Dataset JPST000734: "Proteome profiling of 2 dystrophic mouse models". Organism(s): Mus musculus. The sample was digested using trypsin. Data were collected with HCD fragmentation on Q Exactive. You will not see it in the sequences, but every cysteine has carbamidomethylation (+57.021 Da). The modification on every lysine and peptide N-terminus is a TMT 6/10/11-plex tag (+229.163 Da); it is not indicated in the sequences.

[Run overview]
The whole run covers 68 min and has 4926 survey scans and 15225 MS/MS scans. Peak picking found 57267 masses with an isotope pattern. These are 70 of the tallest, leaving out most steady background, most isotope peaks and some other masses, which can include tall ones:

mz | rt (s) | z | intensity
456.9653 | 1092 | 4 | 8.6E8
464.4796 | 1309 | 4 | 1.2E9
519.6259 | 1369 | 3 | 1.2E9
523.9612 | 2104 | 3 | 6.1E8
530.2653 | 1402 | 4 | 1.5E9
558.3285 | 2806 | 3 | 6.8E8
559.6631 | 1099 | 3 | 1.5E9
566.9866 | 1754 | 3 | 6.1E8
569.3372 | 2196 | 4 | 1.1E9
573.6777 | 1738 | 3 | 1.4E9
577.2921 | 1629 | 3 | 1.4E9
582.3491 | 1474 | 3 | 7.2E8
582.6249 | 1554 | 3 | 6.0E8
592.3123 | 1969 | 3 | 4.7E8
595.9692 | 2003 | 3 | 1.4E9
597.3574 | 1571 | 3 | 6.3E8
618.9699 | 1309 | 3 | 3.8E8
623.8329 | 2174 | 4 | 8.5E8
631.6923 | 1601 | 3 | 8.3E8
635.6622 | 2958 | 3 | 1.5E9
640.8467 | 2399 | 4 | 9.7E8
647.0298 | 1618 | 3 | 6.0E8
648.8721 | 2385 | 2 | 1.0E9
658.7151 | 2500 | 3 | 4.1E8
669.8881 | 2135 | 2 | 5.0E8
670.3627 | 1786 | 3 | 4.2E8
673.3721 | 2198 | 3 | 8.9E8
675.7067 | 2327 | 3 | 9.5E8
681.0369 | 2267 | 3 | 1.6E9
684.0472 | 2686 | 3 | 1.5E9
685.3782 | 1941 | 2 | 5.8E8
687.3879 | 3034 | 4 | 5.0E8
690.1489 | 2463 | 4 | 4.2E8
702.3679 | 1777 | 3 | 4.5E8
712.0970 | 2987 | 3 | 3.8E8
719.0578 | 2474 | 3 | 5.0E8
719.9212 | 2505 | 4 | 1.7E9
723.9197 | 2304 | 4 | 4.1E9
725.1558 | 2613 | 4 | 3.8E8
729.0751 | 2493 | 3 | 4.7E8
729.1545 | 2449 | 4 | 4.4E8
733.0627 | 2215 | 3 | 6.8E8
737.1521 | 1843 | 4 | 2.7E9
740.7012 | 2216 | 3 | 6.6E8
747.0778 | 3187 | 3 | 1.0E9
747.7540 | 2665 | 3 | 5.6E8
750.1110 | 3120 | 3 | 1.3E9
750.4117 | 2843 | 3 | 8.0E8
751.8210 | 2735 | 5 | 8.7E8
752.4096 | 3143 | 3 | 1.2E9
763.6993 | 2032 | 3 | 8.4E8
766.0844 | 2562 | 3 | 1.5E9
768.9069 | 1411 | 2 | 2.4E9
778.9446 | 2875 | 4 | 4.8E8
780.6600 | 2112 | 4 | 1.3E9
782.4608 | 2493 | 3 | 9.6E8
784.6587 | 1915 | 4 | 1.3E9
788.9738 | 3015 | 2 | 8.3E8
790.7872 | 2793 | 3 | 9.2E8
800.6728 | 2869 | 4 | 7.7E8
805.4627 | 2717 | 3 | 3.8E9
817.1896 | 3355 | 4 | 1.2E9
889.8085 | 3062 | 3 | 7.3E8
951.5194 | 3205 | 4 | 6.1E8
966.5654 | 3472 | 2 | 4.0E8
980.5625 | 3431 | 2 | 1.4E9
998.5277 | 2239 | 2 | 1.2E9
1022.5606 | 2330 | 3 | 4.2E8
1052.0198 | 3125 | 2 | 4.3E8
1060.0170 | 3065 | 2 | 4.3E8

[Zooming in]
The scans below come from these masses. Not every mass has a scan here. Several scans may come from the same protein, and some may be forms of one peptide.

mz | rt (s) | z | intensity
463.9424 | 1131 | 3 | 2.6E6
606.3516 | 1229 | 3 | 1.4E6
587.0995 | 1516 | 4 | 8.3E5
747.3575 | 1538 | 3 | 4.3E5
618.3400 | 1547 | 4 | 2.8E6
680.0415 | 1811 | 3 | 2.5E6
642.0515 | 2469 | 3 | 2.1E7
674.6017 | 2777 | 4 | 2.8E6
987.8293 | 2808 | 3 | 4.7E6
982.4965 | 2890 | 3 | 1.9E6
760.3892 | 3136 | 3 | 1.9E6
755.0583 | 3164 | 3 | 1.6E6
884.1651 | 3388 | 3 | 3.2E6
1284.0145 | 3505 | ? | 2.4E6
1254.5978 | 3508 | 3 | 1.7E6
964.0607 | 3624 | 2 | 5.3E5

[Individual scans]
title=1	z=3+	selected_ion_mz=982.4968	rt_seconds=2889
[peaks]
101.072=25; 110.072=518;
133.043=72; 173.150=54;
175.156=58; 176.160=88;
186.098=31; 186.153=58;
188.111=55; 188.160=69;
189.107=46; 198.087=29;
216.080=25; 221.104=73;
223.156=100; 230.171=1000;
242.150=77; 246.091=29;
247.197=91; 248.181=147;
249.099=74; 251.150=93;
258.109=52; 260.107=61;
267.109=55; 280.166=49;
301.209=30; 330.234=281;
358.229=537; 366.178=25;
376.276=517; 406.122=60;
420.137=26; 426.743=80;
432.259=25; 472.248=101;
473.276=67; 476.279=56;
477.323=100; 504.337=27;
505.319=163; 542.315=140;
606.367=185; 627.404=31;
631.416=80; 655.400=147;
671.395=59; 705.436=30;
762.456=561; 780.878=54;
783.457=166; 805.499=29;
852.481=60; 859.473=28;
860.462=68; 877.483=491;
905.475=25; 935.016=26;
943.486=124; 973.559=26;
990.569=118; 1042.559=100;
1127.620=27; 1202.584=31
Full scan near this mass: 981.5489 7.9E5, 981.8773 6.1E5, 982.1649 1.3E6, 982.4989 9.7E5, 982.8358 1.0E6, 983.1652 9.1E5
Explained peaks:
- y1, 376.276
- y2, 505.319
- y3, 606.367
- y4, 705.436
- y5, 762.456
- y6, 877.483
- y7, 990.569
- y8, 1127.620
- b1, 358.229
- b3, 542.315
- b4, 655.400
- b5, 783.457
- b6, 943.486
- b7, 1042.559
- b8, 1202.584
- y6-H2O, 859.473
- y6-NH3, 860.462
- a1, 330.234
- a4, 627.404
- internal-HL-CO, 223.156
- internal-IQ, 242.150
- internal-MN, 246.091
- internal-EH-H2O, 249.099
- internal-HL, 251.150
- internal-QE, 258.109
- internal-CV, 260.107
- internal-EH, 267.109
- internal-HLN[Deamidated], 366.178
- internal-CMN, 406.122
- internal-CVC, 420.137
- imm Q, 101.072
- imm H, 110.072
- imm C(cam), 133.043
- tag ion, 230.171
Peptide call: QPSIQCVCMNLQEHLN[Deamidated]GVTEK isolated at M+1, very likely, 90%
Protein: Fructose-2,6-bisphosphatase TIGAR (Tigar, Q8BZA9)

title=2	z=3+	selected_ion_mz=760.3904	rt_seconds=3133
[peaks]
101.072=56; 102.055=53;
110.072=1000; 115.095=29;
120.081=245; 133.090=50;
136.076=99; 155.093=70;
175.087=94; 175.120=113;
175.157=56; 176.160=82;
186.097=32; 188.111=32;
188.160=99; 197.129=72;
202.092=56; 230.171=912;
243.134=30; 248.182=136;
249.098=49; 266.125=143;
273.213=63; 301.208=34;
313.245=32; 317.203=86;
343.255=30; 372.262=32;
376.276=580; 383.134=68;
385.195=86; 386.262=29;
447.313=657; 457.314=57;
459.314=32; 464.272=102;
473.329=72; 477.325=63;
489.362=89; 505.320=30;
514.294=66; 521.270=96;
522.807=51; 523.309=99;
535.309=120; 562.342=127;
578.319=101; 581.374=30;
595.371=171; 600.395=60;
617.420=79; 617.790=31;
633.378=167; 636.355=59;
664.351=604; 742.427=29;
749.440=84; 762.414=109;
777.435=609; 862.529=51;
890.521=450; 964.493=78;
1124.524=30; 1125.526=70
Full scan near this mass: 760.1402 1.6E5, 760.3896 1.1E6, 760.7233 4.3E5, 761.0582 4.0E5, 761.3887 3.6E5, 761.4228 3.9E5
Explained peaks:
- y1, 376.276
- y2, 447.313
- y3, 562.342
- y4, 633.378
- y5, 762.414
- y6, 964.493
- y7, 1124.524
- b1, 317.203
- b2, 464.272
- b3, 535.309
- b4, 664.351
- b5, 777.435
- b6, 890.521
- b7^2+, 514.294
- b8^2+, 578.319
- y8-H2O^2+, 617.790
- a4, 636.355
- a5, 749.440
- a6, 862.529
- internal-EL, 243.134
- internal-HQ, 266.125
- imm Q, 101.072
- imm E, 102.055
- imm H, 110.072
- imm F, 120.081
- tag ion, 230.171
Peptide call: SFAELLHQCW[Oxidation]EADAK, very likely, 90%
Protein: Mitogen-activated protein kinase kinase kinase 20 (Map3k20, Q9ESL4)

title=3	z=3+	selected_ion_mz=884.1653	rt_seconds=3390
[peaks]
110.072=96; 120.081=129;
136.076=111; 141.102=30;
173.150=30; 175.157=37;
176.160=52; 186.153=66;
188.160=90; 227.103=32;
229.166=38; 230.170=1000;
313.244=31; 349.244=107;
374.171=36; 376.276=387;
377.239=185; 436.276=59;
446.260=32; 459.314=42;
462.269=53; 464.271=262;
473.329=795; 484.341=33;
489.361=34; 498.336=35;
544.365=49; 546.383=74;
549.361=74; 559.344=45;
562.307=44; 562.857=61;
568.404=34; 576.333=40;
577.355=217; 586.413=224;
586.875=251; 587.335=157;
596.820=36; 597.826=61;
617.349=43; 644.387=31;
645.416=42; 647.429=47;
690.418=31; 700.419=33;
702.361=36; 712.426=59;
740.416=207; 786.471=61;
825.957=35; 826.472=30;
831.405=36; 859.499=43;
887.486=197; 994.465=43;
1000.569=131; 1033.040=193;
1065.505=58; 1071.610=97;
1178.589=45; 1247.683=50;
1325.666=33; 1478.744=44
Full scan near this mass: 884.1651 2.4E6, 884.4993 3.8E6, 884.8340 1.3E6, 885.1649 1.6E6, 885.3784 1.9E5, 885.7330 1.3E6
Explained peaks:
- y1, 376.276
- y2, 473.329
- y3, 586.413
- y6^2+, 586.875
- y7^2+, 644.387
- y10^2+, 825.957
- b1, 377.239
- b2, 464.271
- b3, 577.355
- b4, 740.416
- b5, 887.486
- b6, 1000.569
- b7, 1071.610
- b10, 1478.744
- b13^2+, 1033.040
- y3-H2O, 568.404
- b2-H2O, 446.260
- b3-H2O, 559.344
- a1, 349.244
- a2, 436.276
- a3, 549.361
- a4, 712.426
- internal-DKN, 587.335
- internal-KNDI, 700.419
- internal-DKND, 702.361
- imm F, 120.081
- imm Y, 136.076
- tag ion, 230.170
Peptide call: FSLYFLAYEDKNDIPK, near certain, 99%
Protein: Lactoylglutathione lyase (Glo1, Q9CPU0)

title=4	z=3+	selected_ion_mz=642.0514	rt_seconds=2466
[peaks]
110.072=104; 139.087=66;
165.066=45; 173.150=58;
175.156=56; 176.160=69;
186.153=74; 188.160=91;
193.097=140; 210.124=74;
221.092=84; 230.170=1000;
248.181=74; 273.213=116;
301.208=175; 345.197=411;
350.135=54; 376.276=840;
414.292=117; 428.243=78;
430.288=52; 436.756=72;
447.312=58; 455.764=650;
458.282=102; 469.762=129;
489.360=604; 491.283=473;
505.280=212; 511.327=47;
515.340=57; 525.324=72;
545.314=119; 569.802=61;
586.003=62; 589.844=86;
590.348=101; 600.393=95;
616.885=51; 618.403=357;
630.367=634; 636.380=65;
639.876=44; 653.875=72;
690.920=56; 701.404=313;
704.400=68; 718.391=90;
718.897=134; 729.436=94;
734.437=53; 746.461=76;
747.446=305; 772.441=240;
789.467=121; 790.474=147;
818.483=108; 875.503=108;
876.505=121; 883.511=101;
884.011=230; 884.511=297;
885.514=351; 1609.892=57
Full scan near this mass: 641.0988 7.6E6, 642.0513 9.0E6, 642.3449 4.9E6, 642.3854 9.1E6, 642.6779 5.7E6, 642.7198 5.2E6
Explained peaks:
- y1, 376.276
- y2, 489.360
- y3, 618.403
- y4, 746.461
- y5, 875.503
- y6^2+, 616.885
- y9^2+, 790.474
- b1, 345.197
- b2, 458.282
- b3, 545.314
- b5^2+, 525.324
- b6^2+, 589.844
- b7^2+, 653.875
- b8^2+, 718.391
- y3-H2O, 600.393
- y4-NH3, 729.436
- a2, 430.288
- parent-NH3^3+, 636.380
- tag ion, 230.170
- b6^2+ M+1, 590.348
- b8^2+ M+1, 718.897
Peptide call: DLSFKEQELK, near certain, 99%
Protein: Mitogen-activated protein kinase kinase kinase 20 (Map3k20, Q9ESL4)

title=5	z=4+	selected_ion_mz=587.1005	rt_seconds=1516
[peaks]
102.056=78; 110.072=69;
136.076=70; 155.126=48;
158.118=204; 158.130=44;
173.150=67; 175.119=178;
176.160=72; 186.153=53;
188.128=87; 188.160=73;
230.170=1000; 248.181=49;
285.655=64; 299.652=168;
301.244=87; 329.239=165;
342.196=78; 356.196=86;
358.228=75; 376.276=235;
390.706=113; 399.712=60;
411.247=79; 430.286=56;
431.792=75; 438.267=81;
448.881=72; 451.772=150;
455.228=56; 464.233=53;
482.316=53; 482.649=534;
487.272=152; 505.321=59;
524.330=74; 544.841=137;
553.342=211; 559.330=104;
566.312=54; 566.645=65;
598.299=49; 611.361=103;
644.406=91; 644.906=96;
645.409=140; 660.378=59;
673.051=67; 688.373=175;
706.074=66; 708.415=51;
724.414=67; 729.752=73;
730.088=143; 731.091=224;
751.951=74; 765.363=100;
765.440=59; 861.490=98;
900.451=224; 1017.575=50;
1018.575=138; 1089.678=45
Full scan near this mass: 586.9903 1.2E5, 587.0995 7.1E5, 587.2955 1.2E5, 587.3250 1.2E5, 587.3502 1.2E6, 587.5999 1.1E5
Explained peaks:
- y1, 376.276
- y2, 505.321
- y3^2+, 431.792
- y5^2+, 544.841
- y6^3+, 482.649
- y8^3+, 553.342
- y11^3+, 673.051
- b1, 329.239
- b2, 430.286
- b3, 559.330
- b4, 688.373
- b6, 900.451
- a1, 301.244
- a4, 660.378
- imm E, 102.056
- tag ion, 230.170
Peptide call: VTEEPDKPEKEK, near certain, 99%
Protein: Transcription factor HIVEP2 (Hivep2, Q3UHF7)

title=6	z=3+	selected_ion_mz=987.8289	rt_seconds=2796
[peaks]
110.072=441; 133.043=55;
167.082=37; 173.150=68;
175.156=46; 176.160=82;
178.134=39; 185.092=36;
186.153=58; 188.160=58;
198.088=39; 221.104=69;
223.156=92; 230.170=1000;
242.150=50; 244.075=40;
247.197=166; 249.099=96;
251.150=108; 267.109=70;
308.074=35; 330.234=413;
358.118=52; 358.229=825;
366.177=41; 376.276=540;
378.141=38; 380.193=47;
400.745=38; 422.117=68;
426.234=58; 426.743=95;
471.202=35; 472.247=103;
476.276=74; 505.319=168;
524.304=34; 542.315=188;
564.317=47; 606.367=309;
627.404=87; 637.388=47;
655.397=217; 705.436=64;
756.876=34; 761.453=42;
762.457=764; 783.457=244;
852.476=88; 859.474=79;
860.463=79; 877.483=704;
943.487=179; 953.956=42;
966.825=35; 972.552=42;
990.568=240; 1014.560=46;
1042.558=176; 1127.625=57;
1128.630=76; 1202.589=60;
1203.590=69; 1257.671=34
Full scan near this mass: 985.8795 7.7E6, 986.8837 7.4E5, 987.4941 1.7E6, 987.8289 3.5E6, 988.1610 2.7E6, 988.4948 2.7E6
Explained peaks:
- y1, 376.276
- y2, 505.319
- y3, 606.367
- y4, 705.436
- y5, 762.457
- y6, 877.483
- y7, 990.568
- y8, 1127.625
- y8^2+, 564.317
- b1, 358.229
- b3, 542.315
- b4, 655.397
- b5, 783.457
- b6, 943.487
- b7, 1042.558
- b8, 1202.589
- y6-H2O, 859.474
- y6-NH3, 860.463
- y7-H2O, 972.552
- b3-H2O, 524.304
- b4-H2O, 637.388
- a1, 330.234
- a4, 627.404
- a7, 1014.560
- internal-PS-H2O, 167.082
- internal-PS, 185.092
- internal-HL-CO, 223.156
- internal-IQ, 242.150
- internal-EH-H2O, 249.099
- internal-HL, 251.150
- internal-EH, 267.109
- internal-CM[Oxidation], 308.074
- internal-HLN[Deamidated], 366.177
- internal-EHL, 380.193
- internal-CM[Oxidation]N, 422.117
- internal-PSIQ, 426.234
- imm H, 110.072
- imm C(cam), 133.043
- tag ion, 230.170
- y8 M+1, 1128.630
- b8 M+1, 1203.590
Peptide call: QPSIQCVCM[Oxidation]NLQEHLN[Deamidated]GVTEK isolated at M+1, very likely, 90%
Protein: Fructose-2,6-bisphosphatase TIGAR (Tigar, Q8BZA9)

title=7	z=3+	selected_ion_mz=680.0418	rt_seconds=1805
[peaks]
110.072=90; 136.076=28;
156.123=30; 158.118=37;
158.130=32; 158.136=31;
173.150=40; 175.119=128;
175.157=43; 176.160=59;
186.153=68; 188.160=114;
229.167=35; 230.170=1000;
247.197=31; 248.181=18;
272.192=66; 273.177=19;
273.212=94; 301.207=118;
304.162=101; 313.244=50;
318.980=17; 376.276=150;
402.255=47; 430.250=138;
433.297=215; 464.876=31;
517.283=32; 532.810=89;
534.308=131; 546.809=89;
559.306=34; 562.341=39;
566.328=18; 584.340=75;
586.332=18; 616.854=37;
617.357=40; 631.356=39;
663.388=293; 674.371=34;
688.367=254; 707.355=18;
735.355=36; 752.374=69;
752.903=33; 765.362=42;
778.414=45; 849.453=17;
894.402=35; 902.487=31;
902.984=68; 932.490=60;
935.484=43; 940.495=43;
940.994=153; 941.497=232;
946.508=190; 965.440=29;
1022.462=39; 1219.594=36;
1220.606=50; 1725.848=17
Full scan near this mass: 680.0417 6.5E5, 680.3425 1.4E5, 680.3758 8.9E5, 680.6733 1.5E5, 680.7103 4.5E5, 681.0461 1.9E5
Explained peaks:
- y1, 376.276
- y2, 433.297
- y3, 562.341
- y4, 663.388
- y5, 778.414
- y6, 849.453
- y7, 946.508
- b1, 301.207
- b2, 430.250
- b3, 517.283
- b4, 735.355
- b5^2+, 546.809
- b8^2+, 688.367
- y9-NH3^2+, 752.903
- b6-H2O^2+, 586.332
- a1, 273.212
- a2, 402.255
- a4, 707.355
- parent-NH3^3+, 674.371
- tag ion, 230.170
Peptide call: AESW[Dioxidation]KPADTEGK, very likely, 90%
Protein: Eukaryotic translation initiation factor 4 gamma 3 (Eif4g3, Q80XI3)

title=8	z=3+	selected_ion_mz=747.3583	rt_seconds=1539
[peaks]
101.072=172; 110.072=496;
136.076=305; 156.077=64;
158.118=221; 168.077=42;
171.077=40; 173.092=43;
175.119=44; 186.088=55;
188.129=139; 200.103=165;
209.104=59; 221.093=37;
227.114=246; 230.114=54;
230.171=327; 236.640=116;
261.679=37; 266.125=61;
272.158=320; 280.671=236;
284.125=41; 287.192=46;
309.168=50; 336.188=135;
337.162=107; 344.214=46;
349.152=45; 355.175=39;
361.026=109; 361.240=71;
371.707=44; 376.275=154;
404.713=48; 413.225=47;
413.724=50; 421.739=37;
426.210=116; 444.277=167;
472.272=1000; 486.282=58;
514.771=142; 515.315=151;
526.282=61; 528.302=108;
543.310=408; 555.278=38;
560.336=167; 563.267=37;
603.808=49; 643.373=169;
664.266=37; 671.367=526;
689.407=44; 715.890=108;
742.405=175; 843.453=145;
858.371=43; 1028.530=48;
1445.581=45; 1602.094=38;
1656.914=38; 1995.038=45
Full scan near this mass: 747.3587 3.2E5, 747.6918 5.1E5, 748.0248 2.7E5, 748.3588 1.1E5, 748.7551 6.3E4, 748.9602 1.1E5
Explained peaks:
- y2, 227.114
- y4, 355.175
- y5, 426.210
- y6, 563.267
- b1, 287.192
- b2, 344.214
- b3, 472.272
- b4, 543.310
- b5, 671.367
- b6, 742.405
- b7, 843.453
- b9, 1028.530
- y2-H2O, 209.104
- y4-H2O, 337.162
- b4-NH3, 526.282
- a3, 444.277
- a4, 515.315
- a5, 643.373
- internal-AT, 173.092
- internal-GQ, 186.088
- internal-QA, 200.103
- internal-GY, 221.093
- internal-TQ, 230.114
- internal-HAG, 266.125
- internal-QGY, 349.152
- imm Q, 101.072
- imm H, 110.072
- imm Y, 136.076
- tag ion, 230.171
Peptide call: GGQAQATQGYLEDEHAGAHA, near certain, 99%
Protein: C->U-editing enzyme APOBEC-2 (Apobec2, Q9WV35)

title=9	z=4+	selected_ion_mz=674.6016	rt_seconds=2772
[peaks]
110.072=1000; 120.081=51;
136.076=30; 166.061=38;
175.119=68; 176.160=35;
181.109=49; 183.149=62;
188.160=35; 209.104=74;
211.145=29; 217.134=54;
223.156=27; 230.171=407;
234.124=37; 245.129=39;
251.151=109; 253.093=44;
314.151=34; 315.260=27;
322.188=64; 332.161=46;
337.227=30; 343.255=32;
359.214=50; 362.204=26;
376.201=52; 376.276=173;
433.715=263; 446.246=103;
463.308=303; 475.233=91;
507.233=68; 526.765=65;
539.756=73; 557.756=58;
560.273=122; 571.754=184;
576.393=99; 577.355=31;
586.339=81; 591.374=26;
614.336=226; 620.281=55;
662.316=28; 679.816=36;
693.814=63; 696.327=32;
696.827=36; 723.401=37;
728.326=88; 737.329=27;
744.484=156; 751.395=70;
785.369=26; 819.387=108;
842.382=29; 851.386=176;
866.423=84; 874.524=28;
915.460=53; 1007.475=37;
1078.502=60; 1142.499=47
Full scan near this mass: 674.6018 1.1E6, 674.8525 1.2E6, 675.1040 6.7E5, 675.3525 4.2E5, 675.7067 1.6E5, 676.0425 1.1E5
Explained peaks:
- y1, 376.276
- y2, 463.308
- y3, 576.393
- y4^2+, 337.227
- y5, 744.484
- b1, 359.214
- b2, 446.246
- b4, 614.336
- b5, 751.395
- b5^2+, 376.201
- b6, 866.423
- b6^2+, 433.715
- b7^2+, 507.233
- b8, 1142.499
- b8^2+, 571.754
- b9^2+, 620.281
- b10^2+, 693.814
- b11^2+, 737.329
- b13^2+, 851.386
- b8-CH4SO, 1078.502
- b11-H2O^2+, 728.326
- b13-H2O^2+, 842.382
- a4, 586.339
- a5, 723.401
- internal-AH-CO, 181.109
- internal-PL-CO, 183.149
- internal-AH, 209.104
- internal-PL, 211.145
- internal-PF-CO, 217.134
- internal-LH-CO, 223.156
- internal-PF, 245.129
- internal-LH, 251.151
- internal-HD, 253.093
- internal-PFS-H2O, 314.151
- internal-LHA, 322.188
- internal-PFS, 332.161
- internal-PFSID, 560.273
- imm H, 110.072
- imm F, 120.081
- tag ion, 230.171
Peptide call: ESPAHDM[Oxidation]EPFSIDLHAPLSK, near certain, 99%
Protein: Endosomal/lysosomal proton channel TMEM175 (Tmem175, Q9CXY1)

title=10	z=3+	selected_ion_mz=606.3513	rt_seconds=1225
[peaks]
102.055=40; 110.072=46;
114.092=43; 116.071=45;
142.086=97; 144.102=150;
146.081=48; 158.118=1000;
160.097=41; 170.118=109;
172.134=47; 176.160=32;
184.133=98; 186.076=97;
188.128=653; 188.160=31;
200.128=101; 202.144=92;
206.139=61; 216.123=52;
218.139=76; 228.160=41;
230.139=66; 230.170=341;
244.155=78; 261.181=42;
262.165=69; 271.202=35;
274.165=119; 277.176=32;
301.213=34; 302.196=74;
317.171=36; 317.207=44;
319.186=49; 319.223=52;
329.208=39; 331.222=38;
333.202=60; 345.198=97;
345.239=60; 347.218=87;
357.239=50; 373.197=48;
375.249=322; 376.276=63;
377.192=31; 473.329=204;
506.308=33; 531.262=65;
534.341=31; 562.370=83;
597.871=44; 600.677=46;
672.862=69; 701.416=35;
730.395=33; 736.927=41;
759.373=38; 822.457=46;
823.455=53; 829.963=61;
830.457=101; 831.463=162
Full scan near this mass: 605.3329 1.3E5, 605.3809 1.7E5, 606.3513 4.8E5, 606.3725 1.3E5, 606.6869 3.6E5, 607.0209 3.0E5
Explained peaks:
- y1, 376.276
- y2, 473.329
- y4, 701.416
- y9^2+, 736.927
- b1, 345.198
- b3, 531.262
- b5, 759.373
- b8^2+, 672.862
- parent-NH3^3+, 600.677
- imm E, 102.055
- tag ion, 230.170
Peptide call: DGEVEKNNPK, very likely, 90%
Protein: Protein-arginine deiminase type-2 (Padi2, Q08642)

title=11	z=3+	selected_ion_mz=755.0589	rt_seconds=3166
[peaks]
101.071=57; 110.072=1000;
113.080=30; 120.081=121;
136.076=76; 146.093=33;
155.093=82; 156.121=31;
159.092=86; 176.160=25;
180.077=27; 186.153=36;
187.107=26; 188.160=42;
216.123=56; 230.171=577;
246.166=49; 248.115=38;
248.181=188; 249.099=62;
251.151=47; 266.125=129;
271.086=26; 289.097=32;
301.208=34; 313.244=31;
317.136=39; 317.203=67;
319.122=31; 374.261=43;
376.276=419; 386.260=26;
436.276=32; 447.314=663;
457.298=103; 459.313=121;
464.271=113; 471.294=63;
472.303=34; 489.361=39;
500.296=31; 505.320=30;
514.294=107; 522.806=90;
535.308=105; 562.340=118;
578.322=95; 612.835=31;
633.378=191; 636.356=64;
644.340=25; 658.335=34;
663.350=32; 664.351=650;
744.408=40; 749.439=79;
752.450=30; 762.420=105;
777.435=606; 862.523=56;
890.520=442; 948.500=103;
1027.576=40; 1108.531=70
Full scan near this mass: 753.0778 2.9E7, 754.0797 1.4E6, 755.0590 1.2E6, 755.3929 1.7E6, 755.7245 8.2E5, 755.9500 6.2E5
Relative to scan 2, the neutral mass is about 15.99 Da lighter. Shared peaks include scan 2's b6, b7^2+, b8^2+, y1, y2, y3, y4 and y5. Moved by the same mass: scan 2's y6 to 948.500, y7 to 1108.531.
Explained peaks:
- y1, 376.276
- y2, 447.314
- y3, 562.340
- y4, 633.378
- y5, 762.420
- y6, 948.500
- y7, 1108.531
- b1, 317.203
- b2, 464.271
- b3, 535.308
- b4, 664.351
- b5, 777.435
- b6, 890.520
- b7, 1027.576
- b7^2+, 514.294
- b8^2+, 578.322
- b9^2+, 658.335
- y5-H2O, 744.408
- a2, 436.276
- a4, 636.356
- a5, 749.439
- a6, 862.523
- internal-LH, 251.151
- internal-HQ, 266.125
- internal-QC, 289.097
- imm Q, 101.071
- imm H, 110.072
- imm F, 120.081
- imm W, 159.092
- tag ion, 230.171
Peptide call: SFAELLHQCWEADAK, near certain, 99%
Protein: Mitogen-activated protein kinase kinase kinase 20 (Map3k20, Q9ESL4)

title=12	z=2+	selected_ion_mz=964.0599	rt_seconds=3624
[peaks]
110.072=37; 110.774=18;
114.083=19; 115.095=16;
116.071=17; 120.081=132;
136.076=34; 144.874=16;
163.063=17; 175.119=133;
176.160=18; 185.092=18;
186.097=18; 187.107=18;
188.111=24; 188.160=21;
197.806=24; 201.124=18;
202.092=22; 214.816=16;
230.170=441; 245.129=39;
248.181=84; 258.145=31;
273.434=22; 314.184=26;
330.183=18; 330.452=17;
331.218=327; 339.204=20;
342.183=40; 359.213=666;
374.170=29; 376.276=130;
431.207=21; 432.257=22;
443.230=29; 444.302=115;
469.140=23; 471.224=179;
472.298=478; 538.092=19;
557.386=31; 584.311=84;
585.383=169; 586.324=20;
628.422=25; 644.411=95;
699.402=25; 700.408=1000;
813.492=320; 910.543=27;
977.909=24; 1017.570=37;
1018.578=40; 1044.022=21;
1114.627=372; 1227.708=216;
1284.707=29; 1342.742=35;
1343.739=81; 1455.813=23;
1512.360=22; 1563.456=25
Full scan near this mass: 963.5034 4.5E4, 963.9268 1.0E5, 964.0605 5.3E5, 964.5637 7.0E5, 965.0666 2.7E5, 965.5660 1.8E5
Explained peaks:
- y1, 175.119
- y4, 432.257
- y6, 644.411
- y9, 1017.570
- y10, 1114.627
- y11, 1227.708
- y12, 1342.742
- y13, 1455.813
- b1, 359.213
- b2, 472.298
- b3, 585.383
- b4, 700.408
- b5, 813.492
- b6, 910.543
- y3-NH3, 314.184
- a1, 331.218
- a2, 444.302
- a3, 557.386
- internal-VT, 201.124
- internal-PF, 245.129
- internal-VTG, 258.145
- internal-PPF, 342.183
- internal-PFE, 374.170
- internal-PPFE, 471.224
- internal-PPFEI, 584.311
- internal-PFEIV, 586.324
- imm F, 120.081
- tag ion, 230.170
- y9 M+1, 1018.578
Peptide call: ELIDLPPFEIVTGVR, near certain, 99%
Protein: C->U-editing enzyme APOBEC-2 (Apobec2, Q9WV35)

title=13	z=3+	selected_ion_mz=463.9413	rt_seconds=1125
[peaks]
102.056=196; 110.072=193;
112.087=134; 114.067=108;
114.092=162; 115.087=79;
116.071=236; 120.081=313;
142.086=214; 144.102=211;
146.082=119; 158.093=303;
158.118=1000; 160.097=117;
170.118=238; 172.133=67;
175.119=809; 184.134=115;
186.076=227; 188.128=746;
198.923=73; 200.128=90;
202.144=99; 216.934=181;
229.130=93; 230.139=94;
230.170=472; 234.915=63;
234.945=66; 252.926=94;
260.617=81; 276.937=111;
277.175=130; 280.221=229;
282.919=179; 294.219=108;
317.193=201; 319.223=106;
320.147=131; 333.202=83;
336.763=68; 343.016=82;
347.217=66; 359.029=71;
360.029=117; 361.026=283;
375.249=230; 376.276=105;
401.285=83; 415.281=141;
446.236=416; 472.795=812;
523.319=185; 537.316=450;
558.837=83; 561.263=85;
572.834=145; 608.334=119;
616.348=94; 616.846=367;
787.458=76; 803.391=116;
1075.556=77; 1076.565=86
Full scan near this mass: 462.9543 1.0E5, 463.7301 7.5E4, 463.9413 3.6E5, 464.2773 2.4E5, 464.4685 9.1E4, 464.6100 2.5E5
Explained peaks:
- y1, 175.119
- y3, 317.193
- y4, 446.236
- y5, 561.263
- y7, 803.391
- b1^2+, 294.219
- b3^2+, 415.281
- b4^2+, 472.795
- b5^2+, 537.316
- b6^2+, 572.834
- y1-NH3, 158.093
- y2-NH3, 229.130
- imm E, 102.056
- imm R-NH3, 112.087
- tag ion, 230.170
Peptide call: KLEDEAAR, near certain, 99%
Protein: Intersectin-2 (Itsn2, Q9Z0R6)

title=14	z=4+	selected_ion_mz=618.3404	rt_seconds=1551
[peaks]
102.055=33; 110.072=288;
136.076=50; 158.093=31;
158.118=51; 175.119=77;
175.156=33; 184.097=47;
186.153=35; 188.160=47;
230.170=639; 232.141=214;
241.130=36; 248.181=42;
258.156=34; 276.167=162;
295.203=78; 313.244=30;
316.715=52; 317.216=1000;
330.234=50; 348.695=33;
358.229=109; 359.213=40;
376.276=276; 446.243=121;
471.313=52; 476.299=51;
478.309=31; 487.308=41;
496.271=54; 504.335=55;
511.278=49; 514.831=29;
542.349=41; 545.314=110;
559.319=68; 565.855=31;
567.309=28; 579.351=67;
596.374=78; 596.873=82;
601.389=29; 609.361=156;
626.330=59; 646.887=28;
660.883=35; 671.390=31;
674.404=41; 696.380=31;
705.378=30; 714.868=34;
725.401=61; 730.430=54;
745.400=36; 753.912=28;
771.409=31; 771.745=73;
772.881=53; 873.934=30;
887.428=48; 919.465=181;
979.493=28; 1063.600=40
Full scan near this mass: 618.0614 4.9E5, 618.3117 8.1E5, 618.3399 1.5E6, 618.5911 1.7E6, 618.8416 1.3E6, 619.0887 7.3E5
Explained peaks:
- y1, 376.276
- y3^2+, 317.216
- y7^2+, 511.278
- b1, 358.229
- b2, 471.313
- b3, 542.349
- b4, 671.390
- b5^2+, 514.831
- b6^2+, 579.351
- b7^2+, 660.883
- b8^2+, 725.401
- b9^2+, 753.912
- b12^2+, 919.465
- b9-NH3^2+, 745.400
- a1, 330.234
- imm E, 102.055
- imm Y, 136.076
- tag ion, 230.170
Peptide call: QLAEKEYEGSEDTRK, near certain, 99%
Protein: Angiomotin (Amot, Q8VHG2)

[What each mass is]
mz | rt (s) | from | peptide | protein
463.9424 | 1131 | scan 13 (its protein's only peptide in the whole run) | KLEDEAAR | Itsn2 (rests on one peptide)
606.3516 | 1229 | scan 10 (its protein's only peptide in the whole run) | DGEVEKNNPK | Padi2 (rests on one peptide)
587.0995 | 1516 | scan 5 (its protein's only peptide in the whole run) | VTEEPDKPEKEK | Hivep2 (rests on one peptide)
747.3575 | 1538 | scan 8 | GGQAQATQGYLEDEHAGAHA | Apobec2
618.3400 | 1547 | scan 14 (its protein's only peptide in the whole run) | QLAEKEYEGSEDTRK | Amot (rests on one peptide)
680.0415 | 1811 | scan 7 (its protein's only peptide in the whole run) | AESW[Dioxidation]KPADTEGK | Eif4g3 (rests on one peptide)
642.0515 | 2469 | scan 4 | DLSFKEQELK | Map3k20
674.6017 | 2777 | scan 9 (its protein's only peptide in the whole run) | ESPAHDM[Oxidation]EPFSIDLHAPLSK | Tmem175 (rests on one peptide)
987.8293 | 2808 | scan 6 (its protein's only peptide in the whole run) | QPSIQCVCM[Oxidation]NLQEHLN[Deamidated]GVTEK isolated at M+1 | Tigar (rests on one peptide)
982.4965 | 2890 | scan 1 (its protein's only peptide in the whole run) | QPSIQCVCMNLQEHLN[Deamidated]GVTEK isolated at M+1 | Tigar (rests on one peptide)
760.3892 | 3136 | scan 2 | SFAELLHQCW[Oxidation]EADAK | Map3k20
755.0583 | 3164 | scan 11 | SFAELLHQCWEADAK | Map3k20
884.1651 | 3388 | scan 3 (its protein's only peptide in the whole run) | FSLYFLAYEDKNDIPK | Glo1 (rests on one peptide)
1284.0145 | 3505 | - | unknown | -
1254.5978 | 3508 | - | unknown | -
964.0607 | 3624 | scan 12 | ELIDLPPFEIVTGVR | Apobec2

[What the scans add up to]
- Scans 2, 4 and 11: 2 peptides of Mitogen-activated protein kinase kinase kinase 20 (Map3k20, Q9ESL4). These scans cover residues 234-248 and 300-309 of its 802 residues.
- Scans 8 and 12: 2 peptides of C->U-editing enzyme APOBEC-2 (Apobec2, Q9WV35). These scans cover residues 32-46 and 80-99 of its 224 residues.